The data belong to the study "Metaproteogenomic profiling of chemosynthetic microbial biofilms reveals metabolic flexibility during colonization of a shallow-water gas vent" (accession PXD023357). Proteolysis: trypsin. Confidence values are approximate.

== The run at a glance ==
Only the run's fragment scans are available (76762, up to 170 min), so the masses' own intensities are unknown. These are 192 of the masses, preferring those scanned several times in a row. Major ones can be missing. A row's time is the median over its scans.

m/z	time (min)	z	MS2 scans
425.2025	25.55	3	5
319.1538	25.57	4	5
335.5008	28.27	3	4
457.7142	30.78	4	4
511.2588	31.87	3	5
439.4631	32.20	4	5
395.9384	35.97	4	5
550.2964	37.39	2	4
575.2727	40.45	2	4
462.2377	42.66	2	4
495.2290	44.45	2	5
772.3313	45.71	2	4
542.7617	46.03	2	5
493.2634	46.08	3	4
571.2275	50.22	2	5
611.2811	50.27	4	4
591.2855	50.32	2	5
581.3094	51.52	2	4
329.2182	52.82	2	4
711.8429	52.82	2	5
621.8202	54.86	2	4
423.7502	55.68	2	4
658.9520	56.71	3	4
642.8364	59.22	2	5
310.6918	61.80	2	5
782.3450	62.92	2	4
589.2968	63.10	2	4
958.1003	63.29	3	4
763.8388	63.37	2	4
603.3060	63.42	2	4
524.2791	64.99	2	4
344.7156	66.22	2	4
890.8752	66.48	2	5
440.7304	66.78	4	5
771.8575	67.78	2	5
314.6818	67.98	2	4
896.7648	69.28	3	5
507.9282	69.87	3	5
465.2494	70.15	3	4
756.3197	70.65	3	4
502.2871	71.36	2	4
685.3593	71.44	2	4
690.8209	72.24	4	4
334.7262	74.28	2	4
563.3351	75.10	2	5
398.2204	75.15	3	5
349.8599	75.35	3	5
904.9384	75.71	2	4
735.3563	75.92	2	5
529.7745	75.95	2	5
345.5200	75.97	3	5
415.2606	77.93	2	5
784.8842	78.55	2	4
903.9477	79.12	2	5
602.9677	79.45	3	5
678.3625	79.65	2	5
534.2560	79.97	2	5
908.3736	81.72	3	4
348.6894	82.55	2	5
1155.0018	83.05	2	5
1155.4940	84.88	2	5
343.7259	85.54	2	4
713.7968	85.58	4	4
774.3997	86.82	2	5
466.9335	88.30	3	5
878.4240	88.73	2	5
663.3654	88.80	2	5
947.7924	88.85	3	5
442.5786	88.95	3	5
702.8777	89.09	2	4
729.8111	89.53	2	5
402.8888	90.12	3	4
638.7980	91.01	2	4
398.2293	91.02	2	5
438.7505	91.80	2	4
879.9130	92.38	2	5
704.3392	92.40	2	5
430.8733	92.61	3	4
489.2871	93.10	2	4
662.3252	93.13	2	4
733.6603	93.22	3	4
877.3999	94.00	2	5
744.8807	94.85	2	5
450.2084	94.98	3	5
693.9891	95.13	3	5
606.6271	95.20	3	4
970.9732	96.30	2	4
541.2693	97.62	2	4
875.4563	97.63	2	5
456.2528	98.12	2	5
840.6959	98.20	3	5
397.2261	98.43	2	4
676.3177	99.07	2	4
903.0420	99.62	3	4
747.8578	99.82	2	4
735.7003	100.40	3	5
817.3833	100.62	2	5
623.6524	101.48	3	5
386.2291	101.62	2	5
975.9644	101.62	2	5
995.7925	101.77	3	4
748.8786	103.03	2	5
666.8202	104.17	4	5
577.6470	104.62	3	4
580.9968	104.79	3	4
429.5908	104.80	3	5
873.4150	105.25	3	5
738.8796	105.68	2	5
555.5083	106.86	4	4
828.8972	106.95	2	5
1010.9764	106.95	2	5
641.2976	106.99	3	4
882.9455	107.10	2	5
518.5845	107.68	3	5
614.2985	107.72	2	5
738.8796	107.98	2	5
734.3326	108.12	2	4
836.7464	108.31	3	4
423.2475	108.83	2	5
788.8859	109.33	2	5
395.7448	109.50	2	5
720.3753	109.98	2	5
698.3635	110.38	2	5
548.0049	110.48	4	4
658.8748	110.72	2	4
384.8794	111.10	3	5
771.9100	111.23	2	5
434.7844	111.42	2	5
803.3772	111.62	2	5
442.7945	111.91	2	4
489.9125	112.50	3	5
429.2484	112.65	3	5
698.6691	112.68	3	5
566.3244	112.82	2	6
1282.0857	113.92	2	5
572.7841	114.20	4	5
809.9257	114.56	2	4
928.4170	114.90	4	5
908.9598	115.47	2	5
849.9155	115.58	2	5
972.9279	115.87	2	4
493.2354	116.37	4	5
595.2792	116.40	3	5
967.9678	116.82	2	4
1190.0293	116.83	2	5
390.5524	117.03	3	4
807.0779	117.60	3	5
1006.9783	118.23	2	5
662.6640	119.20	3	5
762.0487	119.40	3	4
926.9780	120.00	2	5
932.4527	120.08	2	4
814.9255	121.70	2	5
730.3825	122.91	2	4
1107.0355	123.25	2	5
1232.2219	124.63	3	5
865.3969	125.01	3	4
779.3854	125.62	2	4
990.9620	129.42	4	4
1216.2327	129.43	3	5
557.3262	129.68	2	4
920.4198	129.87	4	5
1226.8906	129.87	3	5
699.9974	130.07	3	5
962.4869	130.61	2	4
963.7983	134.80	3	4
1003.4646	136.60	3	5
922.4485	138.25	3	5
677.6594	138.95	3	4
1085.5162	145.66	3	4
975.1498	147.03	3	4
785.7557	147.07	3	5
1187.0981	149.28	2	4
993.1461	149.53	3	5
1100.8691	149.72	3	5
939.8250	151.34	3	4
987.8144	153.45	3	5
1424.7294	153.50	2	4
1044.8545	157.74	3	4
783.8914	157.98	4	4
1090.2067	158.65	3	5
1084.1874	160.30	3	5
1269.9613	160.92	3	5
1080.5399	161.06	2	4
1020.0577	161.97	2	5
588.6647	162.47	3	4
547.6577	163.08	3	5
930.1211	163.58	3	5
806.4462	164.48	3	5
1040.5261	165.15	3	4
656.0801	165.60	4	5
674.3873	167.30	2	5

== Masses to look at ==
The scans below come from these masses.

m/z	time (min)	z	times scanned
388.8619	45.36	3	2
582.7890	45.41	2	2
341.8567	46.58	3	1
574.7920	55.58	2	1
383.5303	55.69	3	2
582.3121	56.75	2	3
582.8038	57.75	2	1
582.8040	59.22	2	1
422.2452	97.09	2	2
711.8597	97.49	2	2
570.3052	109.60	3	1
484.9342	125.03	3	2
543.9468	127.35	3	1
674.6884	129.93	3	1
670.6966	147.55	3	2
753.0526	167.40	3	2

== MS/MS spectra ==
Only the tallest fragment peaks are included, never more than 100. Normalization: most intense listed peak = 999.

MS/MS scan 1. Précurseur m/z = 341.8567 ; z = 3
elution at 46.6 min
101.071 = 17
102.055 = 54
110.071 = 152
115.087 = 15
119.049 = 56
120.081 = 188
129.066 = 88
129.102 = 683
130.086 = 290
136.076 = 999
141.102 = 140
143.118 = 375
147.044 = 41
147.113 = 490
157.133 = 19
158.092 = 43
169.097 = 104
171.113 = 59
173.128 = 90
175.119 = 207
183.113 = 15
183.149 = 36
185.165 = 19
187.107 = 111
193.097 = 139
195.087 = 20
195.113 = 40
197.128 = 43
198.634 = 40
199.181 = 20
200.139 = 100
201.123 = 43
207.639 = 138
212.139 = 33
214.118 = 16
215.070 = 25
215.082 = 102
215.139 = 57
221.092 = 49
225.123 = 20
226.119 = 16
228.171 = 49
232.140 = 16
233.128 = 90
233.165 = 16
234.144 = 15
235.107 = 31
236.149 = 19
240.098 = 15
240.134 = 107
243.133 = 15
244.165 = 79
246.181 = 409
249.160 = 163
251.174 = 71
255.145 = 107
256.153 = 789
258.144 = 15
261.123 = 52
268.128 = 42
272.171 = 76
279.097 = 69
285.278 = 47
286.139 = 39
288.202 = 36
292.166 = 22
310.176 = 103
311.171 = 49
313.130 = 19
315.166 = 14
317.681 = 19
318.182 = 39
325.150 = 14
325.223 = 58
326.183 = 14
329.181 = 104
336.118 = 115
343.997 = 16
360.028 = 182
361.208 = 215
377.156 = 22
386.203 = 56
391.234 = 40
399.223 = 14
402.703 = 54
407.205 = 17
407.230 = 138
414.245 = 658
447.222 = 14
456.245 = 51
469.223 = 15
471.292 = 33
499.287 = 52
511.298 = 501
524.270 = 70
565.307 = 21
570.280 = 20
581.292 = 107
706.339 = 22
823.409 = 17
Identified fragments: 147.113 [y1]; 246.181 [y2]; 361.208 [y3]; 524.270 [y4]; 581.292 [y5]; 200.139 [b2]; 329.181 [b3]; 499.287 [b5]; 129.102 [y1-H2O]; 130.086 [y1-NH3]; 228.171 [y2-H2O]; 183.113 [b2-NH3]; 311.171 [b3-H2O]; 471.292 [a5]; 336.118 [internal-GYD]; 102.055 [imm(E)]; 136.076 [imm(Y)]
Match: AKELGYDVK via the M+1 peak
Match confidence: confident

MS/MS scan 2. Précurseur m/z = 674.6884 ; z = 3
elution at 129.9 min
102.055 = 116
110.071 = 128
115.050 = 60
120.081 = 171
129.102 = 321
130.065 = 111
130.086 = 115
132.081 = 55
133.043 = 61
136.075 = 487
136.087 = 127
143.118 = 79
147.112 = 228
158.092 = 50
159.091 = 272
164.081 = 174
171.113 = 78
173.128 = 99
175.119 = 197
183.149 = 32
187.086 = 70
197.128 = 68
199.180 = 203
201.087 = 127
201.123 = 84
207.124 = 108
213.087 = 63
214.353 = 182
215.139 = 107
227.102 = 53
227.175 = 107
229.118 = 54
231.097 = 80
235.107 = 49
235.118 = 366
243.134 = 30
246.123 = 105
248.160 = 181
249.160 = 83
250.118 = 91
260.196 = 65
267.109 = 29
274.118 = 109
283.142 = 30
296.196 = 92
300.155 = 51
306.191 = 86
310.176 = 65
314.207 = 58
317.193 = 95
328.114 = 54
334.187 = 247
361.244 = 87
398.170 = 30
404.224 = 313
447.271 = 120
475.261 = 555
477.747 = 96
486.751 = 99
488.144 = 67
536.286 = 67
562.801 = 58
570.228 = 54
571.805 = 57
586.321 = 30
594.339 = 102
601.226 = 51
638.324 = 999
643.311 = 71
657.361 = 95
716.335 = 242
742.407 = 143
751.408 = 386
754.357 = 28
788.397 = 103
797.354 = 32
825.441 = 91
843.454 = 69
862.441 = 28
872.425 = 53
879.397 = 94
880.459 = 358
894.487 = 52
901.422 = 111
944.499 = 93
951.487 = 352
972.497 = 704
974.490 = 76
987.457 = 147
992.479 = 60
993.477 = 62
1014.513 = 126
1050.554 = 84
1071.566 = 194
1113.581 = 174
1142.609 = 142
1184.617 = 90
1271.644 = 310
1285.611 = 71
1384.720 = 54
Identified fragments: no assignments
Match: unidentified

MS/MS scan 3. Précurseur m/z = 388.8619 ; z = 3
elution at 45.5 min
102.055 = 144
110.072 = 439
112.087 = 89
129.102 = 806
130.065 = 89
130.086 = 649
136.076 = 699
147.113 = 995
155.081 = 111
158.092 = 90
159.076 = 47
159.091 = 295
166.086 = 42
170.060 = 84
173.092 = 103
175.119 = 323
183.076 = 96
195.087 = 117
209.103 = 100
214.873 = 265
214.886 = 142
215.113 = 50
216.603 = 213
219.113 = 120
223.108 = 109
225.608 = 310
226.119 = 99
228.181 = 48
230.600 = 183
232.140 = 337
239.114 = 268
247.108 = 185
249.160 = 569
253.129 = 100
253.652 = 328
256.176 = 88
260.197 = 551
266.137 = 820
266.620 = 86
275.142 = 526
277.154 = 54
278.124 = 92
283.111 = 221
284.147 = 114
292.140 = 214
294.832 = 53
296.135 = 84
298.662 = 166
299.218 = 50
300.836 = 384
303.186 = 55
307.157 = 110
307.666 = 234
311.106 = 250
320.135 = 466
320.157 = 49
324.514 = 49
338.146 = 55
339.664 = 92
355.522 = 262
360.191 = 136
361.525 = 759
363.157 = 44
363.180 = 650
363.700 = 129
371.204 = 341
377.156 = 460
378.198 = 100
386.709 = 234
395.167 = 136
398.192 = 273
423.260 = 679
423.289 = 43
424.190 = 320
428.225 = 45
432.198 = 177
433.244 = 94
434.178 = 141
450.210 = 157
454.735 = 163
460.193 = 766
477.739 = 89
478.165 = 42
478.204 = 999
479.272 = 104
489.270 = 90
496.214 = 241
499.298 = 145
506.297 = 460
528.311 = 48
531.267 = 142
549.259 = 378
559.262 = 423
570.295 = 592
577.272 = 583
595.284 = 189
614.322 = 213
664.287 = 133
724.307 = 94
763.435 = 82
Identified fragments: 147.113 [y1]; 260.197 [y2]; 423.260 [y3]; 570.295 [y4]; 338.146 [b3]; 395.167 [b4]; 496.214 [b5]; 595.284 [b6]; 129.102 [y1-H2O]; 130.086 [y1-NH3]; 506.297 [y4-CH4SO]; 763.435 [y7-CH4SO]; 183.076 [b2-H2O]; 320.135 [b3-H2O]; 377.156 [b4-H2O]; 478.204 [b5-H2O]; 577.272 [b6-H2O]; 724.307 [b7-H2O]; 102.055 [a1]; 173.092 [a2]; 278.124 [internal-HGT-H2O]; 296.135 [internal-HGT]; 424.190 [internal-M[+15.9949]YI]; 110.072 [imm(H)]; 136.076 [imm(Y)]
Match: EAHGTVM[+15.9949]YIK
Match confidence: confident
Another precursor seems to contribute: RVDKDWMGR, charge 3, m/z 388.20; its peaks: 175.119 [y1]; 232.140 [y2]; 256.176 [b2]; 363.180 [y3]; 371.204 [b3]; 499.298 [b4]; 549.259 [y4]; 614.322 [b5]; 664.287 [y5]

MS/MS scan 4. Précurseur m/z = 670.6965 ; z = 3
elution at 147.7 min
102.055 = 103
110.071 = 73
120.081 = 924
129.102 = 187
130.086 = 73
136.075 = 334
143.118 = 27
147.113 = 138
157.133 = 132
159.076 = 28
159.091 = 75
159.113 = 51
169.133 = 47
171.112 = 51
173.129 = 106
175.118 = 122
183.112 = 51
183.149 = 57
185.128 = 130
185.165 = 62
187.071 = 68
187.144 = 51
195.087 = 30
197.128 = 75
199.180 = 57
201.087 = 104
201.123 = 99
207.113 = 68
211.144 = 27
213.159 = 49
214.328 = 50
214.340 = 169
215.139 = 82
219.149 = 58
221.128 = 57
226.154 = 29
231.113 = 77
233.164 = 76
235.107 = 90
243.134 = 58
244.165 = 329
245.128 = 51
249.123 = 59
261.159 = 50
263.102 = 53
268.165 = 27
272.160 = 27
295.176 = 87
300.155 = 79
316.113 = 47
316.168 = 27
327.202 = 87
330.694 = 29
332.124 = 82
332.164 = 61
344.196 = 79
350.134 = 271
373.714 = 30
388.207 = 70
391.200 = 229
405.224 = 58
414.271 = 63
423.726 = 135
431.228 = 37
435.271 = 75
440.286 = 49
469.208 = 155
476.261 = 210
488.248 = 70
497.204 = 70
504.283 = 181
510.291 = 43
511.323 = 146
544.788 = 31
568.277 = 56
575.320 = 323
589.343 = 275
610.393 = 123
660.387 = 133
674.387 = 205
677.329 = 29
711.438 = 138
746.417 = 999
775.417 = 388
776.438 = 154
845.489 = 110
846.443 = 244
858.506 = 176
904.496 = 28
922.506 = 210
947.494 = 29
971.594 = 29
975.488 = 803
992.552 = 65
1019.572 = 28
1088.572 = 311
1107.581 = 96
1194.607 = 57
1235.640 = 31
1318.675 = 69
Identified fragments: 147.113 [y1]; 244.165 [y2]; 391.200 [y3]; 504.283 [y4]; 575.320 [y5]; 674.387 [y6]; 922.506 [y8]; 195.087 [b2]; 405.224 [b4]; 476.261 [b5]; 589.343 [b6]; 295.176 [b6^2+]; 660.387 [b7]; 330.694 [b7^2+]; 388.207 [b8^2+]; 846.443 [b9]; 423.726 [b9^2+]; 975.488 [b10]; 488.248 [b10^2+]; 1088.572 [b11]; 544.788 [b11^2+]; 1235.640 [b12]; 129.102 [y1-H2O]; 130.086 [y1-NH3]; 226.154 [y2-H2O]; 327.202 [y3-CH4SO]; 440.286 [y4-CH4SO]; 511.323 [y5-CH4SO]; 610.393 [y6-CH4SO]; 711.438 [y7-CH4SO]; 858.506 [y8-CH4SO]; 904.496 [y8-H2O]; 971.594 [y9-CH4SO]; 1318.675 [b13-H2O]; 947.494 [a10]; 143.118 [internal-VA-CO]; 157.133 [internal-IA-CO]; 159.076 [internal-AD-CO]; 171.112 [internal-VA]; 173.129 [internal-TV-CO]; 183.112 [internal-TV-H2O]; 183.149 [internal-PI-CO]; 185.128 [internal-IA]; 187.071 [internal-AD]; 201.087 [internal-AE]; 201.123 [internal-TV]; 211.144 [internal-PI]; 215.139 [internal-EL-CO]; 221.128 [internal-FT-CO]; 231.113 [internal-FT-H2O]; 233.164 [internal-LF-CO]; 243.134 [internal-EL]; 249.123 [internal-FT]; 261.159 [internal-LF]; 268.165 [internal-GPI]; 272.160 [internal-TVA]; 300.155 [internal-LAD]; 316.113 [internal-DAE]; 332.164 [internal-ALM[+15.9949]]; 431.228 [internal-VALM[+15.9949]]; 102.055 [imm(E)]; 110.071 [imm(H)]; 120.081 [imm(F)]
Match: HGPIALADAELFTVALM[+15.9949]PK
Match confidence: confident

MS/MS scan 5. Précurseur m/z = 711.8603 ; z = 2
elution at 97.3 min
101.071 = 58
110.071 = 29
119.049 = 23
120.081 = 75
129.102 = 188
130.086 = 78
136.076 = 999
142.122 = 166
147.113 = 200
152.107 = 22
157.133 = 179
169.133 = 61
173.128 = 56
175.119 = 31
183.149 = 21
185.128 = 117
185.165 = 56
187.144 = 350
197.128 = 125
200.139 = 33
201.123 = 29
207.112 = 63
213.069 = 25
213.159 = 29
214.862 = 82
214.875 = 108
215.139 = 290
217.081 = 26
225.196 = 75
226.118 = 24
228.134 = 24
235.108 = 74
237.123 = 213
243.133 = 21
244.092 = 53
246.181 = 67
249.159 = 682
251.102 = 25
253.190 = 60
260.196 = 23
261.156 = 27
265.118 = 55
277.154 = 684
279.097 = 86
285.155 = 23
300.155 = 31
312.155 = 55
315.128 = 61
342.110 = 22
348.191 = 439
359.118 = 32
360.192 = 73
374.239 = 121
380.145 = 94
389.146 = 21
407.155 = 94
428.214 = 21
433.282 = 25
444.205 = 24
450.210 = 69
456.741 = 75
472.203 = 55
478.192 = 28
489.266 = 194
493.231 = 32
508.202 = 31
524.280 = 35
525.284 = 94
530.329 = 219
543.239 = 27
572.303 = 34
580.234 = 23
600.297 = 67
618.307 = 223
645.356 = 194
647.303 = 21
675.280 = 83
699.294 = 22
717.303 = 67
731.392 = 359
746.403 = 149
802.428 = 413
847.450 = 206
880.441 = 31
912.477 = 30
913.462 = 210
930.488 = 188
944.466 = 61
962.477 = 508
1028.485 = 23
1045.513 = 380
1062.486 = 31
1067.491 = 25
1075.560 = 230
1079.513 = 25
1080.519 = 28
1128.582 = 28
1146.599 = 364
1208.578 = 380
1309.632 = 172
Identified fragments: 147.113 [y1]; 260.196 [y2]; 374.239 [y3]; 489.266 [y4]; 618.307 [y5]; 731.392 [y6]; 802.428 [y7]; 930.488 [y8]; 1045.513 [y9]; 1208.578 [y10]; 1309.632 [y11]; 215.139 [b2]; 493.231 [b4]; 129.102 [y1-H2O]; 130.086 [y1-NH3]; 600.297 [y5-H2O]; 912.477 [y8-H2O]; 913.462 [y8-NH3]; 456.741 [y8-H2O^2+]; 1028.485 [y9-NH3]; 197.128 [b2-H2O]; 360.192 [b3-H2O]; 187.144 [a2]; 157.133 [internal-AL-CO]; 185.128 [internal-AL]; 200.139 [internal-NI-CO]; 228.134 [internal-NI]; 237.123 [internal-TY-CO]; 243.133 [internal-LE]; 244.092 [internal-DQ]; 251.102 [internal-YD-CO]; 265.118 [internal-TY]; 279.097 [internal-YD]; 315.128 [internal-DQA]; 359.118 [internal-EDN]; 380.145 [internal-TYD]; 407.155 [internal-YDQ]; 428.214 [internal-DQAL]; 472.203 [internal-LEDN]; 478.192 [internal-YDQA]; 508.202 [internal-TYDQ]; 101.071 [imm(Q)]; 136.076 [imm(Y)]
Match: LTYDQALEDNIK
Match confidence: confident

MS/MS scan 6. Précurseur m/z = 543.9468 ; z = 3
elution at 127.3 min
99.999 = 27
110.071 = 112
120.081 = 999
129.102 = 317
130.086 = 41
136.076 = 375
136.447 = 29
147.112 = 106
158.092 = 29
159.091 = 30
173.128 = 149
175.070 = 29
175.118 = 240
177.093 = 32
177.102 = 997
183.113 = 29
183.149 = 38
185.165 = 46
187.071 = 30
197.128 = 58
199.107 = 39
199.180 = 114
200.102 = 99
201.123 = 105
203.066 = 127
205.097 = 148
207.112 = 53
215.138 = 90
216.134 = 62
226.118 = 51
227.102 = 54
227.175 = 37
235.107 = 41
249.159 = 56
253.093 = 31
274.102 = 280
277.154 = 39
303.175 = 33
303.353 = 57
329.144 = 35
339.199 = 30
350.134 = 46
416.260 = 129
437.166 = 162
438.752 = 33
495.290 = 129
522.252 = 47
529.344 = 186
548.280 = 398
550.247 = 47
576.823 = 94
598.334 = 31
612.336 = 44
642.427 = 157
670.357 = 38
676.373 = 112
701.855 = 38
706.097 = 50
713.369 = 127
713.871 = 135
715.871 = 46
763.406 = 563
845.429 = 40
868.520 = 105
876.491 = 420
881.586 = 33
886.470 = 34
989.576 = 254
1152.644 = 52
Identified fragments: 175.118 [y1]; 226.118 [y3^2+]; 548.280 [y4]; 676.373 [y5]; 763.406 [y6]; 876.491 [y7]; 438.752 [y7^2+]; 989.576 [y8]; 495.290 [y8^2+]; 1152.644 [y9]; 576.823 [y9^2+]; 612.336 [y10^2+]; 713.369 [y12^2+]; 205.097 [b2]; 158.092 [y1-NH3]; 177.102 [a2]; 173.128 [internal-LS-CO]; 175.070 [internal-SD-CO]; 183.113 [internal-LS-H2O]; 187.071 [internal-DA]; 199.180 [internal-LL-CO]; 201.123 [internal-LS]; 203.066 [internal-SD]; 207.112 [internal-FS-CO]; 216.134 [internal-SK]; 227.175 [internal-LL]; 235.107 [internal-FS]; 249.159 [internal-YL-CO]; 274.102 [internal-SDA]; 277.154 [internal-YL]; 350.134 [internal-FSD]; 437.166 [internal-SDAY]; 120.081 [imm(F)]; 136.076 [imm(Y)]; 713.871 [y12^2+ isotope]
Match: GFSDAYLLSKPFER
Match confidence: confident

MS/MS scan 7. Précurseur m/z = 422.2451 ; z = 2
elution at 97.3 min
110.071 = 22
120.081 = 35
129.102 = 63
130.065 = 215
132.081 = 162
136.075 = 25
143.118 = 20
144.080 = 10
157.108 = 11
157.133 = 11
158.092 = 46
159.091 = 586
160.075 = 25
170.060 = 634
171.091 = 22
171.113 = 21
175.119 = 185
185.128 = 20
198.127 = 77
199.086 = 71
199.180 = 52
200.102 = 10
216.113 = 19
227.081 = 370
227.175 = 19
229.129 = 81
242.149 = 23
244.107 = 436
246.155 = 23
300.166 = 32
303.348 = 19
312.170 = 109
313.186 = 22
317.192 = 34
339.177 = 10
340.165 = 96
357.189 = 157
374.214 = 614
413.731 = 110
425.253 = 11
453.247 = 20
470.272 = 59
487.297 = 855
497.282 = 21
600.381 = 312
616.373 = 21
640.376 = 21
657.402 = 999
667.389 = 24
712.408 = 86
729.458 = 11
Identified fragments: 175.119 [y1]; 246.155 [y2]; 317.192 [y3]; 374.214 [y4]; 487.297 [y5]; 600.381 [y6]; 657.402 [y7]; 244.107 [b2]; 357.189 [b3]; 470.272 [b4]; 157.108 [y1-H2O]; 158.092 [y1-NH3]; 229.129 [y2-NH3]; 300.166 [y3-NH3]; 640.376 [y7-NH3]; 339.177 [b3-H2O]; 216.113 [a2]; 413.731 [precursor-NH3^2+]; 143.118 [internal-GI-CO]; 171.113 [internal-GI]; 199.180 [internal-IL-CO]; 200.102 [internal-GAA]; 227.175 [internal-IL]; 242.149 [internal-LGA]; 313.186 [internal-LGAA]; 159.091 [imm(W)]
Match: WGILGAAR
Match confidence: confident

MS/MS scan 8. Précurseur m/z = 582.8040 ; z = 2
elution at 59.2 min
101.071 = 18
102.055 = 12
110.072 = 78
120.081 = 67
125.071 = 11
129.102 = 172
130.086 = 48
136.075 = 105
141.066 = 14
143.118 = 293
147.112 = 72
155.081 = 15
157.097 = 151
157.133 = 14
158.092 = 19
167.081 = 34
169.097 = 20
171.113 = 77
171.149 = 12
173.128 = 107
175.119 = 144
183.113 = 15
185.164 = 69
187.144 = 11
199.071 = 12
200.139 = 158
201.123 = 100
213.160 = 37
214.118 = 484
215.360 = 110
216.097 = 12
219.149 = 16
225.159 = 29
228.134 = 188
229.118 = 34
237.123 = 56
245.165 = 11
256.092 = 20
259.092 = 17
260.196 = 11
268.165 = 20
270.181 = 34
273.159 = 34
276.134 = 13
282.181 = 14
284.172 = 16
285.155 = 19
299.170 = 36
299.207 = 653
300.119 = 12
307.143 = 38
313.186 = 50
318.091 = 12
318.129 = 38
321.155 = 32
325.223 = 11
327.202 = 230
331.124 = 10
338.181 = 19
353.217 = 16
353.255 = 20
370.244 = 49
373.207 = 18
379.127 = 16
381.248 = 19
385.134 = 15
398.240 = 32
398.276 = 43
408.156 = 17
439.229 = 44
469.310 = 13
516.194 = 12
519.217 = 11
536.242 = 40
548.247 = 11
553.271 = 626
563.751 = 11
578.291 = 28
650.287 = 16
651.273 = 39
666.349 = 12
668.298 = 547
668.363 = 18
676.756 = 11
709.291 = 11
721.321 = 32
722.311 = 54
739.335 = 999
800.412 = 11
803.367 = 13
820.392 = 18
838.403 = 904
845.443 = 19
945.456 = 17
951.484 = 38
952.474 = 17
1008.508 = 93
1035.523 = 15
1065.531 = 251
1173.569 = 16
Identified fragments: 175.119 [y1]; 338.181 [y2]; 439.229 [y3]; 553.271 [y4]; 668.298 [y5]; 739.335 [y6]; 838.403 [y7]; 951.484 [y8]; 1008.508 [y9]; 1065.531 [y10]; 157.097 [b2]; 214.118 [b3]; 327.202 [b4]; 158.092 [y1-NH3]; 321.155 [y2-NH3]; 536.242 [y4-NH3]; 650.287 [y5-H2O]; 651.273 [y5-NH3]; 721.321 [y6-H2O]; 722.311 [y6-NH3]; 820.392 [y7-H2O]; 129.102 [a2]; 299.207 [a4]; 143.118 [internal-GI-CO]; 171.113 [internal-GI]; 185.164 [internal-IV-CO]; 213.160 [internal-IV]; 216.097 [internal-NT]; 228.134 [internal-GGI]; 270.181 [internal-GIV]; 331.124 [internal-N[+0.9840]NT]; 136.075 [imm(Y)]
Match: VGGIVAN[+0.9840]NTYR
Match confidence: confident

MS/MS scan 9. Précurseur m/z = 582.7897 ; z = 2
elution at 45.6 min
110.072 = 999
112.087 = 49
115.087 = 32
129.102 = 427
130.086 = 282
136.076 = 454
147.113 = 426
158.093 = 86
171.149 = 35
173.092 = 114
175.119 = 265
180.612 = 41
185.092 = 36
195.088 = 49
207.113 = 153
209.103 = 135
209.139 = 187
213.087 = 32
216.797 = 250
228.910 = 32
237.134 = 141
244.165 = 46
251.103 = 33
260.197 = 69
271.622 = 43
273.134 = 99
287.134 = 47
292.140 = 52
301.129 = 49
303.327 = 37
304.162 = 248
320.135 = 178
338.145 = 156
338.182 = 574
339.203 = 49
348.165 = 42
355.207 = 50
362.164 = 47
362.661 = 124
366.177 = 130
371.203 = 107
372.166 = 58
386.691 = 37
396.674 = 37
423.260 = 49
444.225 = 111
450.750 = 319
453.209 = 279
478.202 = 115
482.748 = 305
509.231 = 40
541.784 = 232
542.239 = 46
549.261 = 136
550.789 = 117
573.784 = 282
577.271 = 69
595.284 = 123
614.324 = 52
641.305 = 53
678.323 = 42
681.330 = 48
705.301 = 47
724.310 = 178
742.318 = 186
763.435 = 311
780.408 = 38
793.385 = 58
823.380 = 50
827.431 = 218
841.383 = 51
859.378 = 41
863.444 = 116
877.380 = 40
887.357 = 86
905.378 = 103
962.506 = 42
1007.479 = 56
The same neutral mass as scan 3, at another charge and at about the same time. The peaks in common include scan 3's b3, b6, y1, y2 and y3.
Identified fragments: 147.113 [y1]; 260.197 [y2]; 423.260 [y3]; 827.431 [y7]; 482.748 [y8^2+]; 338.145 [b3]; 595.284 [b6]; 742.318 [b7]; 905.378 [b8]; 129.102 [y1-H2O]; 130.086 [y1-NH3]; 763.435 [y7-CH4SO]; 450.750 [y8-CH4SO^2+]; 320.135 [b3-H2O]; 478.202 [b5-H2O]; 577.271 [b6-H2O]; 678.323 [b7-CH4SO]; 724.310 [b7-H2O]; 362.661 [b7-H2O^2+]; 841.383 [b8-CH4SO]; 173.092 [a2]; 877.380 [a8]; 550.789 [precursor-CH4SO^2+]; 573.784 [precursor-H2O^2+]; 195.088 [internal-HG]; 209.103 [internal-AH]; 110.072 [imm(H)]; 136.076 [imm(Y)]
Match: EAHGTVM[+15.9949]YIK
Match confidence: confident

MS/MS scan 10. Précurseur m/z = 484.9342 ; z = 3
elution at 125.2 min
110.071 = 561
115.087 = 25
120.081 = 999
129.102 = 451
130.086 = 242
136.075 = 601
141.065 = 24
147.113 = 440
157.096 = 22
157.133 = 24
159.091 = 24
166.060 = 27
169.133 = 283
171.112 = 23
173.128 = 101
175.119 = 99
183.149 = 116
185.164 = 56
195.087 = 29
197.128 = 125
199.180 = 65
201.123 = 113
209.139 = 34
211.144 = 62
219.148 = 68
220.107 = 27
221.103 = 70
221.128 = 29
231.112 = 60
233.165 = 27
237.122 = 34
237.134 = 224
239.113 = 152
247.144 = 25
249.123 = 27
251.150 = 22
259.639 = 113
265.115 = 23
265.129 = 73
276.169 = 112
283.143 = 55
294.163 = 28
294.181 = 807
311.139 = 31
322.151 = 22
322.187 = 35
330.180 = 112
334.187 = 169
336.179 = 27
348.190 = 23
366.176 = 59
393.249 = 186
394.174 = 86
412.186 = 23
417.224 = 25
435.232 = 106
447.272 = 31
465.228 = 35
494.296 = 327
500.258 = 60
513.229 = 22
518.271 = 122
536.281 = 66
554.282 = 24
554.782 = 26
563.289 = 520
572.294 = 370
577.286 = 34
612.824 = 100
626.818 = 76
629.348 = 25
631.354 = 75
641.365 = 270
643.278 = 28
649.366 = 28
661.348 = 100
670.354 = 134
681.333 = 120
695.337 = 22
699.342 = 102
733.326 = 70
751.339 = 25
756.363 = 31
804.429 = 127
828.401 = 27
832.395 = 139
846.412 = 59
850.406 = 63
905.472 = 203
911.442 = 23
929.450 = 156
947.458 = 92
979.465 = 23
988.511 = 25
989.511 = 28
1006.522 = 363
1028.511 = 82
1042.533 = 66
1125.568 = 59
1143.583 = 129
Identified fragments: 147.113 [y1]; 294.181 [y2]; 393.249 [y3]; 197.128 [y3^2+]; 494.296 [y4]; 641.365 [y5]; 804.429 [y6]; 905.472 [y7]; 1006.522 [y8]; 1143.583 [y9]; 572.294 [y9^2+]; 670.354 [y11^2+]; 211.144 [b2]; 447.272 [b4]; 649.366 [b6]; 129.102 [y1-H2O]; 130.086 [y1-NH3]; 276.169 [y2-H2O]; 988.511 [y8-H2O]; 1125.568 [y9-H2O]; 563.289 [y9-H2O^2+]; 612.824 [y10-H2O^2+]; 661.348 [y11-H2O^2+]; 631.354 [b6-H2O]; 1042.533 [b9-H2O]; 183.149 [a2]; 173.128 [internal-TV-CO]; 201.123 [internal-TV]; 209.139 [internal-VH-CO]; 219.148 [internal-VF-CO]; 221.103 [internal-HT-H2O]; 221.128 [internal-FT-CO]; 231.112 [internal-FT-H2O]; 237.122 [internal-TY-CO]; 237.134 [internal-VH]; 239.113 [internal-HT]; 247.144 [internal-VF]; 249.123 [internal-FT]; 265.115 [internal-TY]; 283.143 [internal-YF-CO]; 311.139 [internal-YF]; 330.180 [internal-FTV-H2O]; 334.187 [internal-PVH]; 348.190 [internal-FTV]; 394.174 [internal-TYF-H2O]; 412.186 [internal-TYF]; 435.232 [internal-PVHT]; 536.281 [internal-PVHTT]; 699.342 [internal-PVHTTY]; 110.071 [imm(H)]; 120.081 [imm(F)]; 136.075 [imm(Y)]; 989.511 [y8-H2O isotope]
Match: LPVHTTYFTVFK
Match confidence: confident

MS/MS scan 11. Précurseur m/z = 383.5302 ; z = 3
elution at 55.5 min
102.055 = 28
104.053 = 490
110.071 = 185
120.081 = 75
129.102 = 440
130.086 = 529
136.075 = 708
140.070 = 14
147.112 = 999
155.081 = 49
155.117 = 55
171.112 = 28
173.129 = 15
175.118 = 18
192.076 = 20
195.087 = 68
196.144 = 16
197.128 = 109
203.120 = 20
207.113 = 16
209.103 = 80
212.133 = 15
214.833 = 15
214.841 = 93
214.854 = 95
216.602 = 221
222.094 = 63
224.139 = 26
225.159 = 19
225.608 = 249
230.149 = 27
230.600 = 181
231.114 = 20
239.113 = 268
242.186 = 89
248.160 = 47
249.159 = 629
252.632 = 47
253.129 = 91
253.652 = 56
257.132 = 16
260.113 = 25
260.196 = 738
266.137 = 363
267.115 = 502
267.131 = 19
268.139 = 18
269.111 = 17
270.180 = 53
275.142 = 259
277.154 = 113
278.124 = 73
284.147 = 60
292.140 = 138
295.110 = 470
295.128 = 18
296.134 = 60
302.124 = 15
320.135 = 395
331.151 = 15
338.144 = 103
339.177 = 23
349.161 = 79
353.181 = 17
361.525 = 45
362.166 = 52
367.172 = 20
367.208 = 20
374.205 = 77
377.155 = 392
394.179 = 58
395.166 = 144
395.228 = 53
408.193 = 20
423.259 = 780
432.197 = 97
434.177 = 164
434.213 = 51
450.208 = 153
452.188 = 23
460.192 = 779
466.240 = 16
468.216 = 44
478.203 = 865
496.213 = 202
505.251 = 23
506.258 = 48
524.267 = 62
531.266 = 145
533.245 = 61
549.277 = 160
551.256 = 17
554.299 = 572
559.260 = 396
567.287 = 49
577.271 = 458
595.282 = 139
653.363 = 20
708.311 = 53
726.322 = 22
Compared with scan 3, the neutral mass is about 16.00 Da lighter. The peaks in common include that scan's b3, b4, b5, b6, y1, y2 and y3. Shifted by that mass: scan 3's y4 to 554.299.
Identified fragments: 147.112 [y1]; 260.196 [y2]; 423.259 [y3]; 212.133 [y3^2+]; 554.299 [y4]; 653.363 [y5]; 338.144 [b3]; 395.166 [b4]; 496.213 [b5]; 595.282 [b6]; 726.322 [b7]; 129.102 [y1-H2O]; 130.086 [y1-NH3]; 242.186 [y2-H2O]; 466.240 [y8-NH3^2+]; 320.135 [b3-H2O]; 377.155 [b4-H2O]; 478.203 [b5-H2O]; 577.271 [b6-H2O]; 708.311 [b7-H2O]; 102.055 [a1]; 367.172 [a4]; 468.216 [a5]; 567.287 [a6]; 195.087 [internal-HG]; 203.120 [internal-VM-CO]; 209.103 [internal-AH]; 231.114 [internal-VM]; 249.159 [internal-YI-CO]; 267.115 [internal-MY-CO]; 277.154 [internal-YI]; 278.124 [internal-HGT-H2O]; 295.110 [internal-MY]; 296.134 [internal-HGT]; 394.179 [internal-VMY]; 408.193 [internal-MYI]; 104.053 [imm(M)]; 110.071 [imm(H)]; 136.075 [imm(Y)]
Match: EAHGTVMYIK
Match confidence: confident

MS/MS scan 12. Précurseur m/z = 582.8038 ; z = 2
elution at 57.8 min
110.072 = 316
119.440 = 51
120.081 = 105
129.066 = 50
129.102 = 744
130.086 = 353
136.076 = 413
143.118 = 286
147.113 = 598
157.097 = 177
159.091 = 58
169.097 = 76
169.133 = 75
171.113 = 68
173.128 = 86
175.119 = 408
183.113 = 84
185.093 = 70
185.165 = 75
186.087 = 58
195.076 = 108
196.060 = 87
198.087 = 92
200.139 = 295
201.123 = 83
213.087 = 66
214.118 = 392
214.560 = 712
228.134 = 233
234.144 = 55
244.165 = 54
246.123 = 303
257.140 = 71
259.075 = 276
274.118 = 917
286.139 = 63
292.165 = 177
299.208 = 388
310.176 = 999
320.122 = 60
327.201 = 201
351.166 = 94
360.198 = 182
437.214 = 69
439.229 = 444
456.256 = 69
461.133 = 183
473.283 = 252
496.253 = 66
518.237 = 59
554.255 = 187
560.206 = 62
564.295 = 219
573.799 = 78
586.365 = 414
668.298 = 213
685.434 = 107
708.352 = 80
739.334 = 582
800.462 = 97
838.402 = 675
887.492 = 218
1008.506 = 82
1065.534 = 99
Same precursor as scan 8. A modification may sit on another residue here, which would move the fragments between the two sites. The peaks in common include scan 8's b4, y1, y3, y5, y6, y7, y9 and y10.
Identified fragments: 175.119 [y1]; 439.229 [y3]; 554.255 [y4]; 668.298 [y5]; 739.334 [y6]; 838.402 [y7]; 1008.506 [y9]; 1065.534 [y10]; 157.097 [b2]; 214.118 [b3]; 327.201 [b4]; 129.102 [a2]; 299.208 [a4]; 573.799 [precursor-H2O^2+]; 228.134 [internal-GGI]; 136.076 [imm(Y)]
Match: VGGIVANN[+0.9840]TYR
Match confidence: confident

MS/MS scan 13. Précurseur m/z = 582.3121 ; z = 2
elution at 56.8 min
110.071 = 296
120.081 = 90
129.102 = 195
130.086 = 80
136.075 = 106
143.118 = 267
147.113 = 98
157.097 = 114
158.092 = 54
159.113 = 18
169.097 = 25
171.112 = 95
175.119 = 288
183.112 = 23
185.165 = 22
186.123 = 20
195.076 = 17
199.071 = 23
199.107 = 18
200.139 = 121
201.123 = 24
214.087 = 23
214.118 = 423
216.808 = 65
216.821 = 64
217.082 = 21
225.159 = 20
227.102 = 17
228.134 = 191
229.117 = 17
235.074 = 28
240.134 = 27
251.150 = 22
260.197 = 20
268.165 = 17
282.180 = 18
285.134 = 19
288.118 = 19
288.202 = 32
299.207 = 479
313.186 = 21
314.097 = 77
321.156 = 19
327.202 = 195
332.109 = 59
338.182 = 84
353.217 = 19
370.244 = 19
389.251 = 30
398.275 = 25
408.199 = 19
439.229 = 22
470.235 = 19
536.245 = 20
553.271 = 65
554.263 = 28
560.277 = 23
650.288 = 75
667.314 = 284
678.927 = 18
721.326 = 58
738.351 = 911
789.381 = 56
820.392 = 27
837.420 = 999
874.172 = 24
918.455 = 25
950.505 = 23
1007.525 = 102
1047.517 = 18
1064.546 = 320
Relative to scan 12, this peptide measures about 0.98 Da lighter. The peaks in common include that scan's b2, b3, b4, y1 and y3. Shifted by that mass: that scan's y4 to 553.271, y5 to 667.314, y6 to 738.351, y7 to 837.420, y9 to 1007.525.
Identified fragments: 175.119 [y1]; 338.182 [y2]; 439.229 [y3]; 553.271 [y4]; 667.314 [y5]; 738.351 [y6]; 837.420 [y7]; 950.505 [y8]; 1007.525 [y9]; 1064.546 [y10]; 157.097 [b2]; 214.118 [b3]; 327.202 [b4]; 158.092 [y1-NH3]; 321.156 [y2-NH3]; 536.245 [y4-NH3]; 650.288 [y5-NH3]; 721.326 [y6-NH3]; 820.392 [y7-NH3]; 1047.517 [y10-NH3]; 129.102 [a2]; 186.123 [a3]; 299.207 [a4]; 143.118 [internal-GI-CO]; 171.112 [internal-GI]; 228.134 [internal-GGI]; 136.075 [imm(Y)]
Match: VGGIVANNTYR
Match confidence: confident

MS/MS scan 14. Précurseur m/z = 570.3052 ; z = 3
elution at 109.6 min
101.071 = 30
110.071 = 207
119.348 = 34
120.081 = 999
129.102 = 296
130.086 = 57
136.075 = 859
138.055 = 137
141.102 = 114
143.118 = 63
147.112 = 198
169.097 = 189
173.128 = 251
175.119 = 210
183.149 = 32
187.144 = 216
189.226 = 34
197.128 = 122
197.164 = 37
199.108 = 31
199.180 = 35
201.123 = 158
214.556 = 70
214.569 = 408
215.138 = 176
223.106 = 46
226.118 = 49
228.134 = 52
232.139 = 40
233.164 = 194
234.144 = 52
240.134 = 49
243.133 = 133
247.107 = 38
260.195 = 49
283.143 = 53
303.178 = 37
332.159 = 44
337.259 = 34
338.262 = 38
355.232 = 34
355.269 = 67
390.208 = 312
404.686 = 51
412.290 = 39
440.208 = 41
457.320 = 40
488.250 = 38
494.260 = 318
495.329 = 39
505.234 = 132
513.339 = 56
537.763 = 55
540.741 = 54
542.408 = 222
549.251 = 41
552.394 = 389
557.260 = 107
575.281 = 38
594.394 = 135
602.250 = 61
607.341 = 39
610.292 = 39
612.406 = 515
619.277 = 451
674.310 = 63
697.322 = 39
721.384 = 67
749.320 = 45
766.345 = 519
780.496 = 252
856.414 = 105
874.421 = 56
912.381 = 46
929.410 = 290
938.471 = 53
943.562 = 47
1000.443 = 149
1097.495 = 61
Identified fragments: 175.119 [y1]; 303.178 [y2]; 390.208 [y3]; 505.234 [y4]; 619.277 [y5]; 766.345 [y6]; 929.410 [y7]; 1000.443 [y8]; 1097.495 [y9]; 549.251 [y9^2+]; 412.290 [b4]; 513.339 [b5]; 612.406 [b6]; 355.232 [b7^2+]; 780.496 [b8]; 943.562 [b9]; 602.250 [y5-NH3]; 749.320 [y6-NH3]; 912.381 [y7-NH3]; 540.741 [y9-NH3^2+]; 141.102 [b3-H2O^2+]; 495.329 [b5-H2O]; 594.394 [b6-H2O]; 169.097 [internal-PA]; 173.128 [internal-TV-CO]; 187.144 [internal-IT-CO]; 197.128 [internal-VP]; 201.123 [internal-TV]; 215.138 [internal-IT]; 332.159 [internal-PAY]; 101.071 [imm(Q)]; 120.081 [imm(F)]; 136.075 [imm(Y)]
Match: KAVITVPAYFNDSQR
Match confidence: confident

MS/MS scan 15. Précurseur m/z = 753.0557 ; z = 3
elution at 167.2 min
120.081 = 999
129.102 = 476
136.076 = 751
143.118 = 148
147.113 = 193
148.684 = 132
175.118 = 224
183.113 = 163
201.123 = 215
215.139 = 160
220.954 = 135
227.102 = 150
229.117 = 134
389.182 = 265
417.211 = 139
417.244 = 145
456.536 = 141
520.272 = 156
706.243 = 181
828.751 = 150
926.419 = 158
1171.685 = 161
Identified fragments: no assignments
Match: not identified

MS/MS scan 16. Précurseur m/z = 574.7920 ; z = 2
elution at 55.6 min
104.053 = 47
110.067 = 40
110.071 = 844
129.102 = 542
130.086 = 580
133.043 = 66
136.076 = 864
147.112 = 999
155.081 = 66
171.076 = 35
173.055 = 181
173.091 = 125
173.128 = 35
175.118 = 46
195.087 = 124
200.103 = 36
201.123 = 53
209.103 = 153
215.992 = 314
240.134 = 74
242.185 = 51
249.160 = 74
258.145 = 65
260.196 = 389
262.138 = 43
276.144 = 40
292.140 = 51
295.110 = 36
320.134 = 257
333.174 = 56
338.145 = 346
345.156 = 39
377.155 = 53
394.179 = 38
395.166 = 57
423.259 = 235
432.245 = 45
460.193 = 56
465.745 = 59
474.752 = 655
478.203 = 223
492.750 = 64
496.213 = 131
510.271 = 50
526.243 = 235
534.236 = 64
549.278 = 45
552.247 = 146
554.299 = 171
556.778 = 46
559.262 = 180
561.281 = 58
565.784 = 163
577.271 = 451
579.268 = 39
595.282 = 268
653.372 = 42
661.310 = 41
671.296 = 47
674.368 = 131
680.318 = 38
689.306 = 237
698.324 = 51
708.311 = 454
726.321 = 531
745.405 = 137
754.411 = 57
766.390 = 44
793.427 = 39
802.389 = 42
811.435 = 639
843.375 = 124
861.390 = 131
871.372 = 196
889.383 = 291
Same neutral mass as scan 11, at another charge and at about the same time. Shared peaks include that scan's b5, b6, b7, y1, y2, y3, y4 and y5.
Identified fragments: 147.112 [y1]; 260.196 [y2]; 423.259 [y3]; 554.299 [y4]; 653.372 [y5]; 754.411 [y6]; 811.435 [y7]; 474.752 [y8^2+]; 510.271 [y9^2+]; 338.145 [b3]; 395.166 [b4]; 496.213 [b5]; 595.282 [b6]; 726.321 [b7]; 889.383 [b8]; 129.102 [y1-H2O]; 130.086 [y1-NH3]; 242.185 [y2-H2O]; 793.427 [y7-H2O]; 465.745 [y8-H2O^2+]; 320.134 [b3-H2O]; 377.155 [b4-H2O]; 478.203 [b5-H2O]; 577.271 [b6-H2O]; 708.311 [b7-H2O]; 871.372 [b8-H2O]; 173.091 [a2]; 698.324 [a7]; 861.390 [a8]; 565.784 [precursor-H2O^2+]; 173.128 [internal-TV-CO]; 195.087 [internal-HG]; 201.123 [internal-TV]; 209.103 [internal-AH]; 240.134 [internal-GTV-H2O]; 258.145 [internal-GTV]; 295.110 [internal-MY]; 394.179 [internal-VMY]; 104.053 [imm(M)]; 110.071 [imm(H)]; 136.076 [imm(Y)]
Match: EAHGTVMYIK
Match confidence: confident

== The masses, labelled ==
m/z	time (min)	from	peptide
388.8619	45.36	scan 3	EAHGTVM[+15.9949]YIK
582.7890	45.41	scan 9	EAHGTVM[+15.9949]YIK
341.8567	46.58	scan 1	AKELGYDVK via the M+1 peak
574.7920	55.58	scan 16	EAHGTVMYIK
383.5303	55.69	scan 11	EAHGTVMYIK
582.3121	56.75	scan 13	VGGIVANNTYR
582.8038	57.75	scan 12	VGGIVANN[+0.9840]TYR
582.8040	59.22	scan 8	VGGIVAN[+0.9840]NTYR
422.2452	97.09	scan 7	WGILGAAR
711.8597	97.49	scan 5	LTYDQALEDNIK
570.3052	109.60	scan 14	KAVITVPAYFNDSQR
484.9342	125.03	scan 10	LPVHTTYFTVFK
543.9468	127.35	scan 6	GFSDAYLLSKPFER
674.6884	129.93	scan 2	no label
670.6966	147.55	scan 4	HGPIALADAELFTVALM[+15.9949]PK
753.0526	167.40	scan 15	no label